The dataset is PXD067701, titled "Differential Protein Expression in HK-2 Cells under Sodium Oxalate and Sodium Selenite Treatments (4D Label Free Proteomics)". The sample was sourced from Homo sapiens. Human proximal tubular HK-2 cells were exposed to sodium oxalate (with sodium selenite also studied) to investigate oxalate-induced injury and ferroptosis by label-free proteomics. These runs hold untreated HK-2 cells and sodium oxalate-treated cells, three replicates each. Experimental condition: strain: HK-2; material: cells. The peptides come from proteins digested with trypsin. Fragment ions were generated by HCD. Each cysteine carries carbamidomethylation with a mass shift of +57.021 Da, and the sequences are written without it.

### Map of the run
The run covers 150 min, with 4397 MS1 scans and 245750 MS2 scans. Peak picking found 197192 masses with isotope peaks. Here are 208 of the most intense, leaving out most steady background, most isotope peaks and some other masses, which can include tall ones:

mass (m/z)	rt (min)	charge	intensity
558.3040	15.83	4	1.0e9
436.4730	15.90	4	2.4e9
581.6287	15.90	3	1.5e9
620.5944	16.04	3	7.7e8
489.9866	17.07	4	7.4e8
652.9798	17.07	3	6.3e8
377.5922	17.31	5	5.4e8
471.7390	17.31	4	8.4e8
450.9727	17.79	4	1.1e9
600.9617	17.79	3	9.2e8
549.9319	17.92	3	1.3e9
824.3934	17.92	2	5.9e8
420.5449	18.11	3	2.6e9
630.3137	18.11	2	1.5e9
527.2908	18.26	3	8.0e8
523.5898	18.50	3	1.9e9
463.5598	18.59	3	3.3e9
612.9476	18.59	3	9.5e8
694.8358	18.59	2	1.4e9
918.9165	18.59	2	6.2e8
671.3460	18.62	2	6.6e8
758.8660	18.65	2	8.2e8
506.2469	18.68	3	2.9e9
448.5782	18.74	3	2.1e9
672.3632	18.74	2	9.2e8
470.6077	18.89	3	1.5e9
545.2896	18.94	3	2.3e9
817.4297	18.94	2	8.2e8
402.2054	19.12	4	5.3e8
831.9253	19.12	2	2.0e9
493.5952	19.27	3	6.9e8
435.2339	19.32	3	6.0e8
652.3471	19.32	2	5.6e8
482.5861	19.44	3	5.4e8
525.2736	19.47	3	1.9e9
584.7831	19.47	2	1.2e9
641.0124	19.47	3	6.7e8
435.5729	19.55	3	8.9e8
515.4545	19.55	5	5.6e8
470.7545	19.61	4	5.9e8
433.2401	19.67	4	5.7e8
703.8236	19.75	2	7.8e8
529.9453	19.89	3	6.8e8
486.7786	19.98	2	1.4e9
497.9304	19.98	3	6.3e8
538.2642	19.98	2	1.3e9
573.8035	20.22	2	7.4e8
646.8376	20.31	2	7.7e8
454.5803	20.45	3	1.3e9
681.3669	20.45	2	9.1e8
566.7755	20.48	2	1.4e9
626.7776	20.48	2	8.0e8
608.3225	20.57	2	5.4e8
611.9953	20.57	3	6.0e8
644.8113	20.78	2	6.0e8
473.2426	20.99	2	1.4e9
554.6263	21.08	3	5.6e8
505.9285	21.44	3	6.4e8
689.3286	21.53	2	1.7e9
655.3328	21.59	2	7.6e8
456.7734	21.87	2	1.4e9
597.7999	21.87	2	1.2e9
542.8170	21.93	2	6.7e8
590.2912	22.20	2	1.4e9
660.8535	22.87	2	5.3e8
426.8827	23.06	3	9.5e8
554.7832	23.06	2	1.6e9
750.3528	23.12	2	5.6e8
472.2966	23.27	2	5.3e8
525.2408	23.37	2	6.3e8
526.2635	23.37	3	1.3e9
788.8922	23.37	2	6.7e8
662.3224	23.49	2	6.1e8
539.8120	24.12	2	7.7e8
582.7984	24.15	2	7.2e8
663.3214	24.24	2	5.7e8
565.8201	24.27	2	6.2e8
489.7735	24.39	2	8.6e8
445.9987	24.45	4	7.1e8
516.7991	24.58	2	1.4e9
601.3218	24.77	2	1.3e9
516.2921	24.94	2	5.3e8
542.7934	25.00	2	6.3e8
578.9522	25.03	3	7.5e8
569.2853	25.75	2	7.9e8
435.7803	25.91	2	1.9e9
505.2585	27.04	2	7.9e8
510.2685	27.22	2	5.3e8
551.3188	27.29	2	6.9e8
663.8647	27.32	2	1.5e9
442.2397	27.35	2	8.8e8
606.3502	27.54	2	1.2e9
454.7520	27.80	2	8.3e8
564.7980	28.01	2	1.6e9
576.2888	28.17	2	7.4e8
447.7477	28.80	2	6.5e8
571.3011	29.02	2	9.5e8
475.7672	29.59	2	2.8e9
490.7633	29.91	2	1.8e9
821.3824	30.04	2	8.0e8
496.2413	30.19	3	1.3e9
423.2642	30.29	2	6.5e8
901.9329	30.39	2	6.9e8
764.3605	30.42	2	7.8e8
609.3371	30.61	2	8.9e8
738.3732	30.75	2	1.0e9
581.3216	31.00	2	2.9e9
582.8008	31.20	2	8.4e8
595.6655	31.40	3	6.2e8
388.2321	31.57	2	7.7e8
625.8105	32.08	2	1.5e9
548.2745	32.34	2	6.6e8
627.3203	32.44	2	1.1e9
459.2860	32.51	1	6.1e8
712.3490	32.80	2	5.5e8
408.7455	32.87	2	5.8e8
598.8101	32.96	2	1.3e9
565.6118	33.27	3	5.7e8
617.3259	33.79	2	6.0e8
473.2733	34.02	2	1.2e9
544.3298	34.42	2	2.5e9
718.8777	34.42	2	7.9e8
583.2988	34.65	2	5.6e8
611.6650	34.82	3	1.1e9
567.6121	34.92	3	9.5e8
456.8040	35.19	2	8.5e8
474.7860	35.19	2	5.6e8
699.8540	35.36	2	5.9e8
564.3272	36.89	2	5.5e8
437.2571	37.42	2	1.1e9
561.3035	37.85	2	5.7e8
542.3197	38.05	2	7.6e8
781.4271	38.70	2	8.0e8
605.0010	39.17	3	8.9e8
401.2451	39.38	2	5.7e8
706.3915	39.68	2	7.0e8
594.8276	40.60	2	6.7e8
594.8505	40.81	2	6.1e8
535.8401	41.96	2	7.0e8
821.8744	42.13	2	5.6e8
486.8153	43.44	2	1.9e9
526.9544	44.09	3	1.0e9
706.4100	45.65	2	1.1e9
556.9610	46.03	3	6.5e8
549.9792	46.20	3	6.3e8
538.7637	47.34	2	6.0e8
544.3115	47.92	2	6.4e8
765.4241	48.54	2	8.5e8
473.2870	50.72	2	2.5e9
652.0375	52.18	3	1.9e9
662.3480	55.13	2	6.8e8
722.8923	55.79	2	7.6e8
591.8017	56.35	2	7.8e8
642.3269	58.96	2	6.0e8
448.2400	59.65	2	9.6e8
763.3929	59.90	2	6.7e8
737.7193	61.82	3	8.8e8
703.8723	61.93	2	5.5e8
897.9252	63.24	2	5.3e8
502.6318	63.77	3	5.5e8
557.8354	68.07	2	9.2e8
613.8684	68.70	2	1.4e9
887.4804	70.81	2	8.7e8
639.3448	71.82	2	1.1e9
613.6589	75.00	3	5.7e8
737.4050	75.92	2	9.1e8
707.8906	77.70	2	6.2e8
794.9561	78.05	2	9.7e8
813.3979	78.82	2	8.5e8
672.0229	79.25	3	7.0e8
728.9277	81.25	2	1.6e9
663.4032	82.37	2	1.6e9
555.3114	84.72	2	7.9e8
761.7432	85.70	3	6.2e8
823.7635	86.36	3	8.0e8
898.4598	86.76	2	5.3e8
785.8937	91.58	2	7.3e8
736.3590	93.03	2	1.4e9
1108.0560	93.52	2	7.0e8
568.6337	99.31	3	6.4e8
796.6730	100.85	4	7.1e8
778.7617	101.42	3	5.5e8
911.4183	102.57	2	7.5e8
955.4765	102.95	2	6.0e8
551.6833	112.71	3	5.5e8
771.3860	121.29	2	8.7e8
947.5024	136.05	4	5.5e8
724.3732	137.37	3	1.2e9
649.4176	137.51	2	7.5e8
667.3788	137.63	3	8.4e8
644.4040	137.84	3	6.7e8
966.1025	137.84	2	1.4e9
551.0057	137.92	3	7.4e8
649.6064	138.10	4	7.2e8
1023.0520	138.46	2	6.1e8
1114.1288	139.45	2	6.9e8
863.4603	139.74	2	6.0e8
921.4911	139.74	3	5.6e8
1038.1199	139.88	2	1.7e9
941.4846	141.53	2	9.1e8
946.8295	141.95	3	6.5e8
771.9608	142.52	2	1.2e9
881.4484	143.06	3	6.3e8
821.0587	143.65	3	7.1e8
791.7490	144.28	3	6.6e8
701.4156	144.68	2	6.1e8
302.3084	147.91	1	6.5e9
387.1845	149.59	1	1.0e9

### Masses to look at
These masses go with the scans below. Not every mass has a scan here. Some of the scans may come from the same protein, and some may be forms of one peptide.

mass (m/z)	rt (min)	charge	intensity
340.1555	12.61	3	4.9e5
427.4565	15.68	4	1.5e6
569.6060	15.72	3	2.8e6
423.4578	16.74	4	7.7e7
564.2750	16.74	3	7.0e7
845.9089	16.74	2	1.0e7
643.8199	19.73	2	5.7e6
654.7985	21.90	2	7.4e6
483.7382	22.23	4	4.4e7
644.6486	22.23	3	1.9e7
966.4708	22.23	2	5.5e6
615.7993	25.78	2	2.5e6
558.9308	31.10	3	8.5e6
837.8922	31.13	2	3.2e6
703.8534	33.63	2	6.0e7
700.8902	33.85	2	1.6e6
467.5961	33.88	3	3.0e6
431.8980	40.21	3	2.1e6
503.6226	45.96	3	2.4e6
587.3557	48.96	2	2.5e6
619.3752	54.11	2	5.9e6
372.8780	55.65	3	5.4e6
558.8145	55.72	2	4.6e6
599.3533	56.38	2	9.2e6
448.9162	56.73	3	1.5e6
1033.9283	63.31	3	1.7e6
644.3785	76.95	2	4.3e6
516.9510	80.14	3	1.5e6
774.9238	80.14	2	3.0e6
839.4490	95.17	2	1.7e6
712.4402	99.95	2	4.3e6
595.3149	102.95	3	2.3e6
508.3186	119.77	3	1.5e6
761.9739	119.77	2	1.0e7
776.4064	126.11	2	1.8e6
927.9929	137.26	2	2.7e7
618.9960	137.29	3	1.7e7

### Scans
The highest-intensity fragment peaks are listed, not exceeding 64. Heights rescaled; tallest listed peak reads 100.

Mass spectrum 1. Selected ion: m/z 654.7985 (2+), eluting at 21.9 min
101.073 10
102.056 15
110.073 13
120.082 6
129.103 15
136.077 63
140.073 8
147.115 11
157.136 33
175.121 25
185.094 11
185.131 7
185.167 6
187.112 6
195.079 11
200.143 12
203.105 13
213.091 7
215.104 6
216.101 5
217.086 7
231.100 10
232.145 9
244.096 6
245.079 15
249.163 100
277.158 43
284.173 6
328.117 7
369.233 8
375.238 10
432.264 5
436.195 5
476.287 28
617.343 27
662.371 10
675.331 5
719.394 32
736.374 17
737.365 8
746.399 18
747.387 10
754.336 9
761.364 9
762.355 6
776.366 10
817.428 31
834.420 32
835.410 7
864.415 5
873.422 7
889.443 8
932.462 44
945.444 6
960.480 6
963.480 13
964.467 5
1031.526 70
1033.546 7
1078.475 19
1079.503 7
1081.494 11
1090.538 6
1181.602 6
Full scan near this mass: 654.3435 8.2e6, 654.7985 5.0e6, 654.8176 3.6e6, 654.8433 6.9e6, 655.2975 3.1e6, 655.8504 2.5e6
Match: ETDEDGWTTVR, 99%
Ions assigned:
ion	m/z
y6	719.394
y7	834.420
y4	476.287
y1	175.121
a1	102.056
a2	203.105
b2	231.100
y3	375.238
y5	662.371
b2-H2O	213.091
b3-H2O	328.117
y8-H2O	945.444

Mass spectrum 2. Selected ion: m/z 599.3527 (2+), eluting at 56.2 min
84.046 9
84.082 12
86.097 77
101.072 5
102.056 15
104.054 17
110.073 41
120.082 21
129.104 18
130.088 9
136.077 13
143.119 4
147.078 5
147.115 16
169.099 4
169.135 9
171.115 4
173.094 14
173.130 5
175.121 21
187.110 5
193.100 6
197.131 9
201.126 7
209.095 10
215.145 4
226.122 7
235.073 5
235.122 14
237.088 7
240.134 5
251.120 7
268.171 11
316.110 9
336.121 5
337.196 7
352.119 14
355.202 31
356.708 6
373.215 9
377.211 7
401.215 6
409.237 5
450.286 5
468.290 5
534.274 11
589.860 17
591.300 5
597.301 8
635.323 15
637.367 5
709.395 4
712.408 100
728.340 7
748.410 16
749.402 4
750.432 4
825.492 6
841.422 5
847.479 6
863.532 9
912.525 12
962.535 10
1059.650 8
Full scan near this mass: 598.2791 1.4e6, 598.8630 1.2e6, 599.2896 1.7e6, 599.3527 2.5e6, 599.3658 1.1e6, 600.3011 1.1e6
Match: ATLSIPITPER, 99%
Ions assigned:
ion	m/z
y6	712.408
Imm-L/I	86.097
b4-H2O	355.202
y1	175.121
Imm-E	102.056
b2	173.094
y8	912.525
b3-H2O	268.171
Imm-E-H2O	84.046
b4	373.215
y7	825.492
y6^2	356.708
y3	401.215
b5-H2O	468.290

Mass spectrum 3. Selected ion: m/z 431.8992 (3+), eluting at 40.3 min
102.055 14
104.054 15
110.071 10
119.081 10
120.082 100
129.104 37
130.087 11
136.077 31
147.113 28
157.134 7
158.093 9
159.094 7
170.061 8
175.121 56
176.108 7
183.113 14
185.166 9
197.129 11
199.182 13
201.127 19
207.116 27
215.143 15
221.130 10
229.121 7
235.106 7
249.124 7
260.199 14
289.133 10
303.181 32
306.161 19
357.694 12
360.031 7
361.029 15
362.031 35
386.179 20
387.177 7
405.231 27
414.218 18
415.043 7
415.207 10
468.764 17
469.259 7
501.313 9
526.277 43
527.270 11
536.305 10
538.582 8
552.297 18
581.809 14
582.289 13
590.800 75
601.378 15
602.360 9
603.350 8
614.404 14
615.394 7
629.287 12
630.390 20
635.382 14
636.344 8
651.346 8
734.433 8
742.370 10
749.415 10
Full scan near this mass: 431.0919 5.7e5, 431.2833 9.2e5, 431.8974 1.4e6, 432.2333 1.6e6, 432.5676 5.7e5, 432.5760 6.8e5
Match: LEDRDLFVMR, 99%
Ions assigned:
ion	m/z
Imm-F	120.082
y9^2	590.800
y1	175.121
y8^2	526.277
y3	405.231
y2	306.161
DL-CO internal	201.127
y4	552.297
y7^2	468.764
a2	215.143
Imm-M	104.054
Imm-E	102.055
y9-NH3^2	582.289
b5	629.287
b6	742.370
y2-NH3	289.133
y1-NH3	158.093
DL internal	229.121
b4-NH3^2	249.124

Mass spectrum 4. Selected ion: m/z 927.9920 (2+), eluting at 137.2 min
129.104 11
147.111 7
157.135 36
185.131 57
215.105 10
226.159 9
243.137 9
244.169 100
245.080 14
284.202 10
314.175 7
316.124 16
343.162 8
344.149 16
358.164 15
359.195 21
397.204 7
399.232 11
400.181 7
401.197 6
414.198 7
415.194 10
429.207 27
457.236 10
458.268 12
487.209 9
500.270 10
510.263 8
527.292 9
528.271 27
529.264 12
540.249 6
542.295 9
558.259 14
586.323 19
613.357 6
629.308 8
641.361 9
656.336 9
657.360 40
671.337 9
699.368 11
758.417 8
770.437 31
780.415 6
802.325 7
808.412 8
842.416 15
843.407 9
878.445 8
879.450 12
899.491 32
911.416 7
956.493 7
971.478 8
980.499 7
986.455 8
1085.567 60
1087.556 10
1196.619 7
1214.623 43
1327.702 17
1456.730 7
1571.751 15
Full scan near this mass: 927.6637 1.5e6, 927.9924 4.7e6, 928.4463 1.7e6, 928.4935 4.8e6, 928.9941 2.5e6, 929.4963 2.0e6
Match: ALVDELEWEIAQVDPK, 99%
Ions assigned:
ion	m/z
y2	244.169
y9	1085.567
b2	185.131
y10	1214.623
y6	657.360
a2	157.135
y8	899.491
y7	770.437
b5	528.271
y3	359.195
y5	586.323
y11	1327.702
VDE internal	344.149
DEL internal	358.164
y13	1571.751
DE internal	245.080
ELEW internal	558.259
y4	458.268
b4	399.232
y1-H2O	129.104
VD internal	215.105
b3	284.202
LVDE internal	457.236
EL internal	243.137
b6	641.361
y2-H2O	226.159
DELE internal	487.209
b5-H2O	510.263
QVD internal	343.162
y1	147.111
y12	1456.730
EIA internal	314.175
b8	956.493
y10-H2O	1196.619
a6	613.357

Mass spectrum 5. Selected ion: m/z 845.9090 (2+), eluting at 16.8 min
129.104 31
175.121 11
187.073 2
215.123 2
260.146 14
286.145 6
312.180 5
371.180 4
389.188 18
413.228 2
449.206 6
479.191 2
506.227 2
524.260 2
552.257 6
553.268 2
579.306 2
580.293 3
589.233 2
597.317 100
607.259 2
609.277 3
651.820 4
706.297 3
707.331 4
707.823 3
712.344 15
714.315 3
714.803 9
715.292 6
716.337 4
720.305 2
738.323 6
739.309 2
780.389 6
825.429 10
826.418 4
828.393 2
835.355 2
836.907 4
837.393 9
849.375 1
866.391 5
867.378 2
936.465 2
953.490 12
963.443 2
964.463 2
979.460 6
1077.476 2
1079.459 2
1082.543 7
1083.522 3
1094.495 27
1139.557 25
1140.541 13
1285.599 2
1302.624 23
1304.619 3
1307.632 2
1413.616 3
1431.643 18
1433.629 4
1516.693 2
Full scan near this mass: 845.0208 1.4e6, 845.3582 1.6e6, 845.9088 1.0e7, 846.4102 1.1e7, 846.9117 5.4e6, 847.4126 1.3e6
Match: MKEYGEQIDPSTHR, 99%
Ions assigned:
ion	m/z
y5	597.317
b9	1094.495
y10	1139.557
y11	1302.624
b3	389.188
y6	712.344
b2	260.146
y8	953.490
y1	175.121
y7	825.429
p-NH3^2	837.393
y9	1082.543
y13^2	780.389
b6	738.323
b8	979.460
PST internal	286.145
b4	552.257
b7	866.391
y2	312.180
y12^2	716.337
b3-H2O	371.180
p-H2O^2	836.907
y12-H2O^2	707.331
y11^2	651.820
y5-NH3	580.293
y12-NH3^2	707.823
b5	609.277
a4	524.260
y5-H2O	579.306
b9-NH3	1077.476
y11-NH3	1285.599
y8-NH3	936.465
b13	1516.693
b6-H2O	720.305
y3	413.228
GE internal	187.073

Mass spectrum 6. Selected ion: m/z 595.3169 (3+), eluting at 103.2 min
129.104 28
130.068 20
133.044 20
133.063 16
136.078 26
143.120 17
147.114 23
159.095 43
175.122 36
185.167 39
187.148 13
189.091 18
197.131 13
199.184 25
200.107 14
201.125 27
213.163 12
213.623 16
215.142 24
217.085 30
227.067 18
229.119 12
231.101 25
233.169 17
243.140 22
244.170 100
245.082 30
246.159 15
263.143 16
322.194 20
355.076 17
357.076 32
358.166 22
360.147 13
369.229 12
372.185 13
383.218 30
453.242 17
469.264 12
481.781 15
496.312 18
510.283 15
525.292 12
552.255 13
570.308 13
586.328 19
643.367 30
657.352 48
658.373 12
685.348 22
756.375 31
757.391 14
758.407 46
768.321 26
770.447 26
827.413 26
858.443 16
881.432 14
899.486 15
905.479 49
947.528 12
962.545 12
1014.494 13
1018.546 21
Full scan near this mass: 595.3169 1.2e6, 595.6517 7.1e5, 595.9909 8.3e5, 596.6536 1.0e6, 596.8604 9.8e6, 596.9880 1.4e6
Relative to scan 4, the neutral mass is about 71.04 Da lighter. Shared peaks include that scan's y1, y2, y5, y6, y7 and y8. Moved by the same mass: scan 4's b3 to 213.163 (b2 here), b6 to 570.308 (b5 here).
Match: LVDELEWEIAQVDPK, 99%
Ions assigned:
ion	m/z
y2	244.170
y6	657.352
Imm-W	159.095
a2	185.167
y1-H2O	129.104
y7	770.447
y14-NH3^2	827.413
y1	147.114
DEL internal	358.166
y5	586.328
y8	899.486
b8	1014.494
b5	570.308
b2	213.163

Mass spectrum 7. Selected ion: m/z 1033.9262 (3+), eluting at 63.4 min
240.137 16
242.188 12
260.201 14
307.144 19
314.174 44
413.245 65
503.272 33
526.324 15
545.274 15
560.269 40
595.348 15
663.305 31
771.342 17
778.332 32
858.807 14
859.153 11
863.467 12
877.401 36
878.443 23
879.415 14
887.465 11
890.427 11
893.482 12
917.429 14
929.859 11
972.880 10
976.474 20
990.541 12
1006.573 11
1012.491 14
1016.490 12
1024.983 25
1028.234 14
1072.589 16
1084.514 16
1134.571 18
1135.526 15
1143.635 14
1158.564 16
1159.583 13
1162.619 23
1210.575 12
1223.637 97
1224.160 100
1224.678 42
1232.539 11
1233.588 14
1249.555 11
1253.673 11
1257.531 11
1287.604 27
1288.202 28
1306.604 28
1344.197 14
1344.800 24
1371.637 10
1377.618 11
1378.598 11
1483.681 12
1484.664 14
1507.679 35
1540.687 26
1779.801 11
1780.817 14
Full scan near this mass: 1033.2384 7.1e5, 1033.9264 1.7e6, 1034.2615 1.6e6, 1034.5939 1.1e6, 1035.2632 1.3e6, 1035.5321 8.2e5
Match: ALEVIKPAHILQEKEEQHQLAVTAYLK, 90%
Ions assigned:
ion	m/z
y21^2	1223.637
b4	413.245
b3	314.174
b5	526.324
y5	595.348
p-NH3^3	1028.234
y10	1143.635
y2	260.201
y2-H2O	242.188

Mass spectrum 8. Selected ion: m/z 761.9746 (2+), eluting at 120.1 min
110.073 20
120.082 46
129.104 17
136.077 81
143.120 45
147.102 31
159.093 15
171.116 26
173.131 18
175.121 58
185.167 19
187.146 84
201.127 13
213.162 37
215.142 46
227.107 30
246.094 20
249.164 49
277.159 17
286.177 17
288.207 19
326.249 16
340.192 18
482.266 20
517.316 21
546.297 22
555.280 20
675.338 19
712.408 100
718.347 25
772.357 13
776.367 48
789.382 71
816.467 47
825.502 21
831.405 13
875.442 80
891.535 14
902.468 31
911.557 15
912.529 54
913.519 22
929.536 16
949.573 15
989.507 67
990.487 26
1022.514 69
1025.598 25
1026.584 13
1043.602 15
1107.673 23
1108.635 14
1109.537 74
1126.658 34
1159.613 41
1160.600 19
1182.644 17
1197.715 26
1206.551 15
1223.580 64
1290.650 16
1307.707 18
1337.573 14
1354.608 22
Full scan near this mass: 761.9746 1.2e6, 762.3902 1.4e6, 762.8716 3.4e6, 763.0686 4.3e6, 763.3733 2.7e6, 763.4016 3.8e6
Compared with scan 2, this peptide measures about 325.24 Da heavier. The peaks in common include scan 2's y1, y6, y7 and y8.
Match: VLLATLSIPITPER, 99%
Ions assigned:
ion	m/z
y6	712.408
y1	175.121
y8	912.529
b2	213.162
y10	1126.658
y11	1197.715
y9	1025.598
y7	825.502
a2	185.167
b3	326.249
y10-H2O	1108.635

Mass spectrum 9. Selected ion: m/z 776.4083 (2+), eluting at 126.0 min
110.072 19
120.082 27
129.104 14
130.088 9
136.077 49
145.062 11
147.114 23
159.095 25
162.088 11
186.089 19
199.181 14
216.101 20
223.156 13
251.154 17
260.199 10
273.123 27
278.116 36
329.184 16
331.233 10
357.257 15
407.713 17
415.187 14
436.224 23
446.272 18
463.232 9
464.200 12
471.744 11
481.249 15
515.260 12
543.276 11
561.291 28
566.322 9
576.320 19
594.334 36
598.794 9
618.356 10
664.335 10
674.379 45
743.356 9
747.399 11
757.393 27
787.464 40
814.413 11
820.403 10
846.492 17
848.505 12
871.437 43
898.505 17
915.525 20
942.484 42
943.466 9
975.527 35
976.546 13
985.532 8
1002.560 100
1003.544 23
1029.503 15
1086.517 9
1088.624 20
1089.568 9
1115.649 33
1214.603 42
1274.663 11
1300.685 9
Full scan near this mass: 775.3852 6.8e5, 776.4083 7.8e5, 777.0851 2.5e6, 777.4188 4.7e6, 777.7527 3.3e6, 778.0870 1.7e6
Match: YNWLEVEFNPLK, 99%
Ions assigned:
ion	m/z
Imm-Y	136.077
b2	278.116
y8	975.527
Imm-F	120.082
Imm-W	159.095
y1	147.114
y9	1088.624
y7	846.492
y3	357.257
y1-H2O	129.104
b3	464.200
y10	1274.663
y6	747.399
y2	260.199
y5	618.356
y1-NH3	130.088

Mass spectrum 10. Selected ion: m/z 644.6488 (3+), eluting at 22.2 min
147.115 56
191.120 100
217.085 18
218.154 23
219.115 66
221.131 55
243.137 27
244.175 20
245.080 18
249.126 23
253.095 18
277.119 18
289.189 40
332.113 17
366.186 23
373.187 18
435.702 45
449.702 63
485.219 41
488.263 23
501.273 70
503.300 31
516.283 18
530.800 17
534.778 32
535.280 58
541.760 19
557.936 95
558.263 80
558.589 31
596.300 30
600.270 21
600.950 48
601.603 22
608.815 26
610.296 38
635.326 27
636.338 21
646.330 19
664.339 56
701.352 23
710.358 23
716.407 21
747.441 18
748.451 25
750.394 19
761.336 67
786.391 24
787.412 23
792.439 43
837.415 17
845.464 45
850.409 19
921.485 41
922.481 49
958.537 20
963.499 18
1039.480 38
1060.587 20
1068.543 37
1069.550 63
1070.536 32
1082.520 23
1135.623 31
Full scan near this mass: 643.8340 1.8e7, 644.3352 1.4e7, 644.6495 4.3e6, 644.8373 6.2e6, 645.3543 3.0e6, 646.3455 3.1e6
Match: RTDLCDHALHISHDEL, 90%
Ions assigned:
ion	m/z
b6	761.336
b7^2	449.702
b8^2	485.219
b10^2	610.296
y2-H2O	243.137
b9	1082.520
b12^2	710.358
b12-H2O^2	701.352
y5	600.270
b9^2	541.760
y7	850.409
b3	373.187
y8	963.499

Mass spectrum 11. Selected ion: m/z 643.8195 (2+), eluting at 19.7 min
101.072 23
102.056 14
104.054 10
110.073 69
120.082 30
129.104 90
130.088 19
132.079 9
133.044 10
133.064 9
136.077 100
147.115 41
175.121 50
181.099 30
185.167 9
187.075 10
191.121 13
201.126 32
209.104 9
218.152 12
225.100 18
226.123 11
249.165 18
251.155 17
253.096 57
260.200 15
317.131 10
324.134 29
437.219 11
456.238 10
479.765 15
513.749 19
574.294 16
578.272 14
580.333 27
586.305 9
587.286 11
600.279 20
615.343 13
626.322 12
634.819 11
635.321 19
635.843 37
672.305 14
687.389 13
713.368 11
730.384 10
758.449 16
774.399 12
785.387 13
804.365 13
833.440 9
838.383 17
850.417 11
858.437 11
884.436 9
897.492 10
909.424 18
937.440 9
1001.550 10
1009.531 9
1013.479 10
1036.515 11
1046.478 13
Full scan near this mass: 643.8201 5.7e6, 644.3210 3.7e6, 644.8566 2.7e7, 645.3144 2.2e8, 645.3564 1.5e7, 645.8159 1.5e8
Match: DHALHISHDEL, 99%
Ions assigned:
ion	m/z
Imm-H	110.073
b2	253.096
b3	324.134
b9^2	513.749
a2	225.100
Imm-E	102.056
b10^2	578.272
b7	774.399
y7	850.417
b4	437.219
p-H2O^2	634.819
b8^2	456.238
y10^2	586.305

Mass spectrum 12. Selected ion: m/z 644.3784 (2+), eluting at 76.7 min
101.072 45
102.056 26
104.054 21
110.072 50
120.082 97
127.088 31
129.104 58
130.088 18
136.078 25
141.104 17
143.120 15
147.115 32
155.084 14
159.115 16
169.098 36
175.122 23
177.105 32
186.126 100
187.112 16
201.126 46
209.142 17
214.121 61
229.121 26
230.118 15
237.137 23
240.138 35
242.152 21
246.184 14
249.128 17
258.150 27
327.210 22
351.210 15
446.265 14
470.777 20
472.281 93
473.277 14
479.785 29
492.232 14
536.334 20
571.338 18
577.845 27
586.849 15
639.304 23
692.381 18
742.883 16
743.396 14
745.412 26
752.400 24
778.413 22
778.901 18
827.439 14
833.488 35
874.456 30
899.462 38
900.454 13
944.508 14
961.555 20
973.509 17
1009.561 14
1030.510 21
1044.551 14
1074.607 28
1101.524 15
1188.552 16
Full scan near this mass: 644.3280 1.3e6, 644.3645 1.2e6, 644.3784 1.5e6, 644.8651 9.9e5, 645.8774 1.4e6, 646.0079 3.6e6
Match: NVLQYVVPEVK, 99%
Ions assigned:
ion	m/z
a2	186.126
y4	472.281
b2	214.121
y1-H2O	129.104
Imm-Q	101.072
y7	833.488
y1	147.115
Imm-E	102.056
Imm-Y	136.078
b3	327.210
y8	961.555
y1-NH3	130.088
y2	246.184

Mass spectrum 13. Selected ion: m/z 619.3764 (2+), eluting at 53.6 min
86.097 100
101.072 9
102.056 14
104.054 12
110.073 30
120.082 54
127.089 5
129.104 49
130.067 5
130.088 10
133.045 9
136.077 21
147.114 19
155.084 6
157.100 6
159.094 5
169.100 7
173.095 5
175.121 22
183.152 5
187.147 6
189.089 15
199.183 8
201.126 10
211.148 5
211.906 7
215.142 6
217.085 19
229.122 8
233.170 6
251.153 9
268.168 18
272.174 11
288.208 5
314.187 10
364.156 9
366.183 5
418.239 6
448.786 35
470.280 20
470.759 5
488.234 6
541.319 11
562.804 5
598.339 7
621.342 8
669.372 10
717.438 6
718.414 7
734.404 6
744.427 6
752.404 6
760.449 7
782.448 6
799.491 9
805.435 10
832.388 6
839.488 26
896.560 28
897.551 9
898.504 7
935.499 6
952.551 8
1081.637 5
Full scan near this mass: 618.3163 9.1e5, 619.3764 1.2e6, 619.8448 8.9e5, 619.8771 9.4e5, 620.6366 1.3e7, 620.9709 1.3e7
Match: ATLLGLQAPPTR, 99%
Ions assigned:
ion	m/z
Imm-L/I	86.097
y8	839.488
y1	175.121
y4	470.280
b3-H2O	268.168
y5	541.319
y6	669.372
Imm-Q	101.072
y9	952.551
y7	782.448
b2-H2O	155.084
b2	173.095

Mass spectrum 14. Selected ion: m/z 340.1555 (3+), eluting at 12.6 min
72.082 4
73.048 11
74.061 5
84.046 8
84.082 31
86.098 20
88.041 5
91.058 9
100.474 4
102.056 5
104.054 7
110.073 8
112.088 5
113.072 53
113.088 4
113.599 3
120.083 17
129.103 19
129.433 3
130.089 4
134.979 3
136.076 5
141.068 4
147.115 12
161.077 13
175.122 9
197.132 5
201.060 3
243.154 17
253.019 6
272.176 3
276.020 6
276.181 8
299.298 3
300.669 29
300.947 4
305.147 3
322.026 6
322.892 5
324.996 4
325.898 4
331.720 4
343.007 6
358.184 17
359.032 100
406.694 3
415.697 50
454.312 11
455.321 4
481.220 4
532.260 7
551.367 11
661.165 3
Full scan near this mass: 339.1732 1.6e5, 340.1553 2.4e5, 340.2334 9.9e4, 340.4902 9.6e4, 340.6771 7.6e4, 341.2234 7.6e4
Match: GMDDDRGPR, 99%
Ions assigned:
ion	m/z
y7^2	415.697
y5^2	300.669
y4^2	243.154
y6^2	358.184
a2	161.077
y1	175.122
Imm-M	104.054
Imm-D	88.041
Imm-R-NH3	112.088
y8^2	481.220
y7-H2O^2	406.694
y2	272.176

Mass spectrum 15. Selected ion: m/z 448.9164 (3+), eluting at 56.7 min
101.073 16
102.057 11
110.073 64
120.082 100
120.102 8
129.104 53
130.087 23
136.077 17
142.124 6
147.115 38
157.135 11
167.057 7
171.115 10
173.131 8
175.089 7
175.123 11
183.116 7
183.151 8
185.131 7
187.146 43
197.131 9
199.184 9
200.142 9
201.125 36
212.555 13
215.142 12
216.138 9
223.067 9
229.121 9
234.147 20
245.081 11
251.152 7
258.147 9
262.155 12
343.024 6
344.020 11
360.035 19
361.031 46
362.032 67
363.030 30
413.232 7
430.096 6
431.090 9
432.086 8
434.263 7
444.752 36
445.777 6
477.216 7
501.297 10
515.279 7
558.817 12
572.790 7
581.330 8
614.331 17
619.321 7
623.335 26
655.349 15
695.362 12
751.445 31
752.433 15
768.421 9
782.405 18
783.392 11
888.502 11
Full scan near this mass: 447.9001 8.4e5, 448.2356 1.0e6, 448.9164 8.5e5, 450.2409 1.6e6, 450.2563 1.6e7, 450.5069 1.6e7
Match: VEDIHGLFSLSK, 99%
Ions assigned:
ion	m/z
Imm-F	120.082
Imm-H	110.073
y1-H2O	129.104
y1	147.115
a2	201.125
y8^2	444.752
y7	751.445
y11^2	623.335
y1-NH3	130.087
y2	234.147
y11-H2O^2	614.331
y10^2	558.817
y8	888.502
ED internal	245.081
Imm-E	102.057
y9^2	501.297
GL internal	171.115
b2	229.121
y2-H2O	216.138
y5	581.330
y4	434.263
IH internal	251.152

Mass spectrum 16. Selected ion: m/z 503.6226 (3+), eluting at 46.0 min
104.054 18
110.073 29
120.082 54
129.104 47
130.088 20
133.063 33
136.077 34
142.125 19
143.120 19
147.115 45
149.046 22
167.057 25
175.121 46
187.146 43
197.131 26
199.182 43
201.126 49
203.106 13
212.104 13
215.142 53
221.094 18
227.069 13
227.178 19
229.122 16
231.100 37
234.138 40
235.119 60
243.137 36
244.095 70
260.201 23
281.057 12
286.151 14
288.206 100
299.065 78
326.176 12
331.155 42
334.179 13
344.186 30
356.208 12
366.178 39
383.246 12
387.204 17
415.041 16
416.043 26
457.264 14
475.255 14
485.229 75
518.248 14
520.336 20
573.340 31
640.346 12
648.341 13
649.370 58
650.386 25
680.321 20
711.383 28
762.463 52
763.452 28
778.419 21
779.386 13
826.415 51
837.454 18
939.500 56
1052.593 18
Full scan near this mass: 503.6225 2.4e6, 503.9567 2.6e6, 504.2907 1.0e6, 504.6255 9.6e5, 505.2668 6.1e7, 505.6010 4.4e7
Match: LTELILDAQEHVK, 99%
Ions assigned:
ion	m/z
y8	939.500
b2	215.142
y7	826.415
y1-H2O	129.104
y1	147.115
a2	187.146
b3	344.186
Imm-H	110.073
y6	711.383
b2-H2O	197.131
y1-NH3	130.088
y9	1052.593
b4	457.264
y5	640.346
y3	383.246
b3-H2O	326.176

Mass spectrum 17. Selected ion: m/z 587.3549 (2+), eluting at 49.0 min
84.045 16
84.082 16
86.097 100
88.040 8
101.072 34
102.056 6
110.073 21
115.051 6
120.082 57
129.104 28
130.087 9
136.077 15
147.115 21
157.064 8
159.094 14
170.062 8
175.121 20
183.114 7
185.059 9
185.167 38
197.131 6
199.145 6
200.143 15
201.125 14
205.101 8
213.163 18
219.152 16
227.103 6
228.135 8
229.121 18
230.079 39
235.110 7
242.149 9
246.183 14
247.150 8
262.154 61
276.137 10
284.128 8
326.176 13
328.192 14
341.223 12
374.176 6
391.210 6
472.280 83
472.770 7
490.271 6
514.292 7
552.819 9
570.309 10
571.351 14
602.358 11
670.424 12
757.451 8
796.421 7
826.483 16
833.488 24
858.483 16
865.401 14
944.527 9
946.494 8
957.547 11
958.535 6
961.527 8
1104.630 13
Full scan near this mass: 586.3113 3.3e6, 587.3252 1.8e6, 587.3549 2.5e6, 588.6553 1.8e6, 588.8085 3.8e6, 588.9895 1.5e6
Compared with scan 12, this peptide measures about 114.05 Da lighter. The peaks in common include scan 12's y1, y2, y4 and y7. Moved by the same mass: scan 12's b3 to 213.163 (b2 here).
Match: VLQYVVPEVK, 99%
Ions assigned:
ion	m/z
Imm-L/I	86.097
y4	472.280
a2	185.167
Imm-Q	101.072
y1-H2O	129.104
y7	833.488
y1	147.115
b2	213.163
Imm-E-H2O	84.045
Imm-K-NH3	84.082
Imm-Y	136.077
y2	246.183
y5	571.351
VPE internal	326.176
b3	341.223
y6	670.424
y8-NH3	944.527
y1-NH3	130.087
y8-NH3^2	472.770
Imm-E	102.056
QYVV internal	490.271

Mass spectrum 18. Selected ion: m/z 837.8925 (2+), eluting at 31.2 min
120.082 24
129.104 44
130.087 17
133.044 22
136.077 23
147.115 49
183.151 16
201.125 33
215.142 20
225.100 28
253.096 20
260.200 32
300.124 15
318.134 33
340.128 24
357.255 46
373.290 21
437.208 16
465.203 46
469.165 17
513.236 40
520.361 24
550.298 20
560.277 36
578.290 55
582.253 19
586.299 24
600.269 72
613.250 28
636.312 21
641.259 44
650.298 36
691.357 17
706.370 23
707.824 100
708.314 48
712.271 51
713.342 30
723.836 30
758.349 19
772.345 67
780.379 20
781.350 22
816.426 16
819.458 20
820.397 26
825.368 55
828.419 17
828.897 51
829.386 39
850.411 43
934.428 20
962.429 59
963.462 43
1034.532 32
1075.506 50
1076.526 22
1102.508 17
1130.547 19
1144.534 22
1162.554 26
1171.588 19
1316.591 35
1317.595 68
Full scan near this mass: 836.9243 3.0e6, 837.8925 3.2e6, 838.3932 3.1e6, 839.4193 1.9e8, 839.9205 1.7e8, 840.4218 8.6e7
Relative to scan 10, the neutral mass is about 257.15 Da lighter. Shared peaks include scan 10's y5 and y7. Moved by the same mass: that scan's b9 to 825.368 (b7 here).
Match: DLCDHALHISHDEL, 99%
Ions assigned:
ion	m/z
b12^2	707.824
y5	600.269
b13^2	772.345
b8	962.429
b7	825.368
p-H2O^2	828.897
b6	712.271
b9	1075.506
y7	850.411
y4	513.236
p-NH3^2	829.386
b11^2	650.298
a2	201.125
y9	1034.532
y6	713.342
y12^2	723.836
b10	1162.554
y10^2	586.299
SHD internal	340.128
Imm-C(cam)	133.044
b10-H2O	1144.534
a8	934.428
y13^2	780.379
y5-H2O	582.253
y10	1171.588

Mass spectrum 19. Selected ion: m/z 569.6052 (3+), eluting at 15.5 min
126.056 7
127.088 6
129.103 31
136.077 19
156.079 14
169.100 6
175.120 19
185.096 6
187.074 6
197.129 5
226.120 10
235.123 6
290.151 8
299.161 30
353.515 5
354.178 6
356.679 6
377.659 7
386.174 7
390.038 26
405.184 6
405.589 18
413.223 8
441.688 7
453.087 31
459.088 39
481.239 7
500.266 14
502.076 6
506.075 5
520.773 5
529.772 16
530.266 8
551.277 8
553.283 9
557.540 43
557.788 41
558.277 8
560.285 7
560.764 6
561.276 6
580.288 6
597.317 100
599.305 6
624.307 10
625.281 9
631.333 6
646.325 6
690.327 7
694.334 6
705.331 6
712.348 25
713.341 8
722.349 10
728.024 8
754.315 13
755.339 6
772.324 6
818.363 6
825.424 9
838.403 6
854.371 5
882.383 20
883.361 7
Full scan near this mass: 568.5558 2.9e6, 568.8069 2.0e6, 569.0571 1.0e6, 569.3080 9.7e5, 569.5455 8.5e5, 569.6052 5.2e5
Against scan 5, the neutral mass is about 15.99 Da heavier. The peaks in common include that scan's y1, y3, y5, y6 and y7. Moved by the same mass: that scan's b3 to 405.184, b5 to 625.281, b6 to 754.315, b7 to 882.383.
Match: M(ox)KEYGEQIDPSTHR, 99%
Ions assigned:
ion	m/z
y5	597.317
y5^2	299.161
y6	712.348
b7	882.383
Imm-Y	136.077
y1	175.120
y4	500.266
b6	754.315
y7	825.424
b5	625.281
y3	413.223
y5-H2O^2	290.151
b6^2	377.659
b7^2	441.688
y6-H2O	694.334
y5-NH3	580.288
b3	405.184
y6^2	356.679
y10-H2O^2	561.276

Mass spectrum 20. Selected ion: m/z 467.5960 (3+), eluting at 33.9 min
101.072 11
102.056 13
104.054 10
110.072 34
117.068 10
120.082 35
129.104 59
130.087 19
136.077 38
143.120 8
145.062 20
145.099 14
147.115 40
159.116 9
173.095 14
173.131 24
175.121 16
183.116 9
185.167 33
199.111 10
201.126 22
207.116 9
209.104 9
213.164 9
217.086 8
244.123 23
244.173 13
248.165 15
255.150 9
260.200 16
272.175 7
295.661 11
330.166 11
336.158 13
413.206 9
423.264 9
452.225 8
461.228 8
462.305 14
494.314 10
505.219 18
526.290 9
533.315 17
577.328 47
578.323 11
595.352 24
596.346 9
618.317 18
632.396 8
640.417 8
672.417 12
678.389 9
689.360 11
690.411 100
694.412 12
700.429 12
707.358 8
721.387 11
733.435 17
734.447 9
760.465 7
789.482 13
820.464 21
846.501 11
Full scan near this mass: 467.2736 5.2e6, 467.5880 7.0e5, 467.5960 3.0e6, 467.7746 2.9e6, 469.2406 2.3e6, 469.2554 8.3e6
Match: EQHQLAVTAYLK, 90%
Ions assigned:
ion	m/z
y1-H2O	129.104
y1	147.115
Imm-Y	136.077
Imm-H	110.072
y5	595.352
y1-NH3	130.087
b5-H2O	618.317
b4-H2O	505.219
y2	260.200
a1	102.056
TAY internal	336.158
y6	694.412
y5-NH3	578.323
Imm-Q	101.072
y3	423.264
b6	707.358

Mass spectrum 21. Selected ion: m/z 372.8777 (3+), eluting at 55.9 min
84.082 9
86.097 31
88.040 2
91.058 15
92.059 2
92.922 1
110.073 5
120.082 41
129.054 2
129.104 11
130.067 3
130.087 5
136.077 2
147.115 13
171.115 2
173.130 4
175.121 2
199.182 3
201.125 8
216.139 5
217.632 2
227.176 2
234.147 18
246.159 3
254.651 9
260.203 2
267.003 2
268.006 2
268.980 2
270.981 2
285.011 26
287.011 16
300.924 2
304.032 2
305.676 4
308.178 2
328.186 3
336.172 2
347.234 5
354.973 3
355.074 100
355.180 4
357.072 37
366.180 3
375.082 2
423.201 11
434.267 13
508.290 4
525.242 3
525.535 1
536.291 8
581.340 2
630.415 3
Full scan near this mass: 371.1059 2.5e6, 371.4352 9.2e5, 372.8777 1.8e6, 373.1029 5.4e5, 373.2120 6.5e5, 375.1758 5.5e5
Relative to scan 15, the neutral mass is about 228.12 Da lighter. Recurring here: that scan's y1, y2, y4 and y5.
Match: DIHGLFSLSK, 99%
Ions assigned:
ion	m/z
Imm-F	120.082
Imm-L/I	86.097
y2	234.147
y1	147.115
y4	434.267
y1-H2O	129.104
b4	423.201
Imm-K-NH3	84.082
a2	201.125
b5	536.291
y3	347.234
Imm-H	110.073
y1-NH3	130.087
y2-H2O	216.139
b3	366.180
y5	581.340
y4^2	217.632
a1	88.040
IHG internal	308.178

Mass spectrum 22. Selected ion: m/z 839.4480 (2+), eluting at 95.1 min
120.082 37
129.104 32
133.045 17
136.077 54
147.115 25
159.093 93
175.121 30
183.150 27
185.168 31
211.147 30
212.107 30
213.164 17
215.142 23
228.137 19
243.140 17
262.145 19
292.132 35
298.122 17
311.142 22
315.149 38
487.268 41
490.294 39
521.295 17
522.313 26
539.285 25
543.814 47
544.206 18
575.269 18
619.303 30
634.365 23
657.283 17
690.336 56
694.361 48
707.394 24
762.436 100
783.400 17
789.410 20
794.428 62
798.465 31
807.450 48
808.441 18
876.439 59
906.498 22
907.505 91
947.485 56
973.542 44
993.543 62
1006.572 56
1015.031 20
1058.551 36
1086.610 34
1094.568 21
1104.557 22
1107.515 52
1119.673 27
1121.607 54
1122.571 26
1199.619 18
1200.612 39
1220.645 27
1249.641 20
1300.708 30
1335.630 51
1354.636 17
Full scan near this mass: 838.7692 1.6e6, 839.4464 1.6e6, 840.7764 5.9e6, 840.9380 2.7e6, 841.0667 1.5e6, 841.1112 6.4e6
Match: EIWQQSVIGDYLAR, 99%
Ions assigned:
ion	m/z
Imm-W	159.093
y9	993.543
y10	1121.607
Imm-Y	136.077
y6	694.361
y7	807.450
y1	175.121
y4	522.313
a2	215.142
y10-NH3	1104.557
y8	906.498
y11	1249.641
b2	243.140

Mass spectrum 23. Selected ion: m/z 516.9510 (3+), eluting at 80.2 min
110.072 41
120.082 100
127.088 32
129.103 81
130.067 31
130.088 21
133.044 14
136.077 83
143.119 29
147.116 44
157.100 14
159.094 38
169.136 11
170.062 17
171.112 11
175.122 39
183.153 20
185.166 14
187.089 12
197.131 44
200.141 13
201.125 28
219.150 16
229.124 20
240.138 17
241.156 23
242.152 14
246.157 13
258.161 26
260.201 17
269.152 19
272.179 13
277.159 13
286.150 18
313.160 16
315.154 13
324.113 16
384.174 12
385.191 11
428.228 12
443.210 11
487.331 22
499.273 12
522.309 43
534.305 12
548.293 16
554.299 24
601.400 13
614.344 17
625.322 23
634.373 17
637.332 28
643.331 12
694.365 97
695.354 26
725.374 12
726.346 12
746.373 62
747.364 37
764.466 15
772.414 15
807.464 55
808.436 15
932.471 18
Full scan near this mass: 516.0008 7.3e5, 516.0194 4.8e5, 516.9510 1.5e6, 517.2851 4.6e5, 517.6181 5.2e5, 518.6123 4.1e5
Against scan 22, the neutral mass is about 129.05 Da lighter. The peaks in common include scan 22's y1, y4 and y6.
Match: IWQQSVIGDYLAR, 99%
Ions assigned:
ion	m/z
y6	694.365
Imm-Y	136.077
y4	522.309
y1	175.122
Imm-W	159.094
y5	637.332
y11^2	625.322
y2	246.157
a2	272.179
b6-NH3	725.374
b5	643.331
b3	428.228
WQQ internal	443.210

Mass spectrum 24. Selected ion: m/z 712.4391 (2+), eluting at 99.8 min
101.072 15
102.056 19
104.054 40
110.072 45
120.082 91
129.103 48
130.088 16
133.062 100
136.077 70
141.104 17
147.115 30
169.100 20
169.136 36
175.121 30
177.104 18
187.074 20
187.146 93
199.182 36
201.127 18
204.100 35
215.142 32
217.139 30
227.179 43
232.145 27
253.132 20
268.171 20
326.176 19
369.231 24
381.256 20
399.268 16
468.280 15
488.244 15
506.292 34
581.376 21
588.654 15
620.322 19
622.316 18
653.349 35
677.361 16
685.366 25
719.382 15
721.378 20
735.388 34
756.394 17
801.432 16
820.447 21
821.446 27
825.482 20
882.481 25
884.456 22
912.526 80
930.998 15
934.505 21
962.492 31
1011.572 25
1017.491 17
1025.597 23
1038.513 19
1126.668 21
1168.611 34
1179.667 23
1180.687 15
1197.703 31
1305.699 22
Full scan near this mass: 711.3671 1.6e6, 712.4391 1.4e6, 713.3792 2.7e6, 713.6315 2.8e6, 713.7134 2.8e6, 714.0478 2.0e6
Compared with scan 8, the neutral mass is about 99.07 Da lighter. Recurring here: that scan's y1, y8, y9, y10 and y11. Moved by the same mass: scan 8's b3 to 227.179 (b2 here).
Match: LLATLSIPITPER, 99%
Ions assigned:
ion	m/z
y8	912.526
b2	227.179
a2	199.182
y11	1197.703
y1	175.121
y11-H2O	1179.667
y9	1025.597
y10	1126.668
b6-H2O	581.376
y7	825.482
b4-H2O	381.256
Imm-E	102.056
b4	399.268
y11-NH3	1180.687

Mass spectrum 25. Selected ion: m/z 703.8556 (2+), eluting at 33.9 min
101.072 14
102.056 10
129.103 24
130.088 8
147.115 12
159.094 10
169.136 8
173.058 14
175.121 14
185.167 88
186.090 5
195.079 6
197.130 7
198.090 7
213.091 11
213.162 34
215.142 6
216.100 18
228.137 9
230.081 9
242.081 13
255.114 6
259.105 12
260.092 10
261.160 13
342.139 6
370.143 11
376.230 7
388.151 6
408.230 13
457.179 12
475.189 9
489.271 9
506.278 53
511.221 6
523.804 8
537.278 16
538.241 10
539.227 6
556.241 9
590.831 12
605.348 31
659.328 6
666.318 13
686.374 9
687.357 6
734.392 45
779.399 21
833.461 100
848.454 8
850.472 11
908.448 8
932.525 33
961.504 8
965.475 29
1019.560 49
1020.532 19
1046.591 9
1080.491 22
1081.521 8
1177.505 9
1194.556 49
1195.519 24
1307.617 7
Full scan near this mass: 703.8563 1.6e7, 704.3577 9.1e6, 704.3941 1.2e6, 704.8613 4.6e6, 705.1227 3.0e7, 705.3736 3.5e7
Match: DGSQSVVEVPYAR, 90%
Ions assigned:
ion	m/z
y7	833.461
y4	506.278
y9	1019.560
y6	734.392
y8	932.525
y5	605.348
y1	175.121
Imm-Q	101.072
b2	173.058
b3-H2O	242.081
y7-H2O^2	408.230
b4-H2O	370.143
b3	260.092
Imm-E	102.056
b5	475.189
b6-H2O	556.241
b4	388.151

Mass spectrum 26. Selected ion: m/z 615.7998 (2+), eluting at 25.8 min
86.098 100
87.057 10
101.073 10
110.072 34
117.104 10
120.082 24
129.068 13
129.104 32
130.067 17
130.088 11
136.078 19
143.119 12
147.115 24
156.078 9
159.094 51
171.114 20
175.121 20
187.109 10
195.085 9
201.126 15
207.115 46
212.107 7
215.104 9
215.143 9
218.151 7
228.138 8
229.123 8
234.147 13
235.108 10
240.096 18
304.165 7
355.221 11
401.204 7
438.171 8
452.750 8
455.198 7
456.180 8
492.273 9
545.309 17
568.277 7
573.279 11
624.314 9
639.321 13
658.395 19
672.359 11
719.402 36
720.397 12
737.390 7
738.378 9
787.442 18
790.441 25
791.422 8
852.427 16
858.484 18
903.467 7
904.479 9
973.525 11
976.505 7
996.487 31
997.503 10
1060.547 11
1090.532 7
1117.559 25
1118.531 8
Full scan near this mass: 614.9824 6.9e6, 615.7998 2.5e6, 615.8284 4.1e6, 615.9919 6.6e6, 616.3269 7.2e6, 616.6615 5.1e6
Match: SFGSDLNYATR, 80%
Ions assigned:
ion	m/z
Imm-L/I	86.098
a2	207.115
y6-H2O	719.402
y9	996.487
Imm-F	120.082
y1	175.121
Imm-Y	136.078
y7	852.427
Imm-N	87.057
b2	235.108
y5	624.314
y6	737.390

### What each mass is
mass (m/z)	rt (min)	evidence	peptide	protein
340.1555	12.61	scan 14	GMDDDRGPR	EIF3A
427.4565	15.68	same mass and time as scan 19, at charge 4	M(ox)KEYGEQIDPSTHR	CNPY2
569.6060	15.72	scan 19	M(ox)KEYGEQIDPSTHR	CNPY2
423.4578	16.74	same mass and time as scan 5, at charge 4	MKEYGEQIDPSTHR	CNPY2
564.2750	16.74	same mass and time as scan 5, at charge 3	MKEYGEQIDPSTHR	CNPY2
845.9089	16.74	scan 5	MKEYGEQIDPSTHR	CNPY2
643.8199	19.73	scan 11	DHALHISHDEL	CNPY2
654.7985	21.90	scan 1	ETDEDGWTTVR	EIF3A
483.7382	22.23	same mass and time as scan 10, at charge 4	RTDLCDHALHISHDEL	CNPY2
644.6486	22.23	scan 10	RTDLCDHALHISHDEL	CNPY2
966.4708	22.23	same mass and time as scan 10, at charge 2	RTDLCDHALHISHDEL	CNPY2
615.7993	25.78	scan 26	SFGSDLNYATR (uncertain)	EIF3A, if the peptide is right
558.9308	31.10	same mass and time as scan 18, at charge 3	DLCDHALHISHDEL	CNPY2
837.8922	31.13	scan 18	DLCDHALHISHDEL	CNPY2
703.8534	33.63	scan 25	DGSQSVVEVPYAR	CNPY2
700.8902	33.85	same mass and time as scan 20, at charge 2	EQHQLAVTAYLK	EIF3A
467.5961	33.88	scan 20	EQHQLAVTAYLK	EIF3A
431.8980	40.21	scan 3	LEDRDLFVMR	EIF3A
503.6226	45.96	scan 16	LTELILDAQEHVK	UBTF
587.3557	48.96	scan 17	VLQYVVPEVK	EIF3A
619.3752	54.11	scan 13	ATLLGLQAPPTR	EIF3A
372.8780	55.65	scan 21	DIHGLFSLSK	EIF3A
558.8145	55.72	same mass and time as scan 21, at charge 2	DIHGLFSLSK	EIF3A
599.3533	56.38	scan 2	ATLSIPITPER	EIF3A
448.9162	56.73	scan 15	VEDIHGLFSLSK	EIF3A
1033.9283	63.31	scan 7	ALEVIKPAHILQEKEEQHQLAVTAYLK	EIF3A
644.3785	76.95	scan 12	NVLQYVVPEVK	EIF3A
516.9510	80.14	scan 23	IWQQSVIGDYLAR	UBTF
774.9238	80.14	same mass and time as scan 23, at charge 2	IWQQSVIGDYLAR	UBTF
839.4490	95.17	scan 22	EIWQQSVIGDYLAR	UBTF
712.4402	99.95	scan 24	LLATLSIPITPER	EIF3A
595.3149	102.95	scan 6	LVDELEWEIAQVDPK	CNPY2
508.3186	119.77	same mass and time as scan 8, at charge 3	VLLATLSIPITPER	EIF3A
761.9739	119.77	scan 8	VLLATLSIPITPER	EIF3A
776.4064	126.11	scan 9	YNWLEVEFNPLK	EIF3A
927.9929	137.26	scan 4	ALVDELEWEIAQVDPK	CNPY2
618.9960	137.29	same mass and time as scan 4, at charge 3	ALVDELEWEIAQVDPK	CNPY2

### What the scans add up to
- Scans 1, 2, 3, 7, 8, 9, 12, 13, 14, 15, 17, 20, 21 and 24: 14 peptides of Eukaryotic translation initiation factor 3 subunit A (EIF3A, Q14152). These scans cover residues 253-264, 322-335, 356-367, 378-388, 391-402, 533-559, 754-763, 961-969 and 1371-1381 of its 1382 residues. Scan 26 may belong here too.
- Scans 4, 5, 6, 10, 11, 18, 19 and 25: 7 peptides of Protein canopy homolog 2 (CNPY2, Q9Y2B0). These scans cover residues 33-48, 61-73, 89-102 and 167-182 of its 182 residues.
- Scans 16, 22 and 23: 3 peptides of Nucleolar transcription factor 1 (UBTF, P17480). These scans cover residues 85-97 and 490-503 of its 764 residues.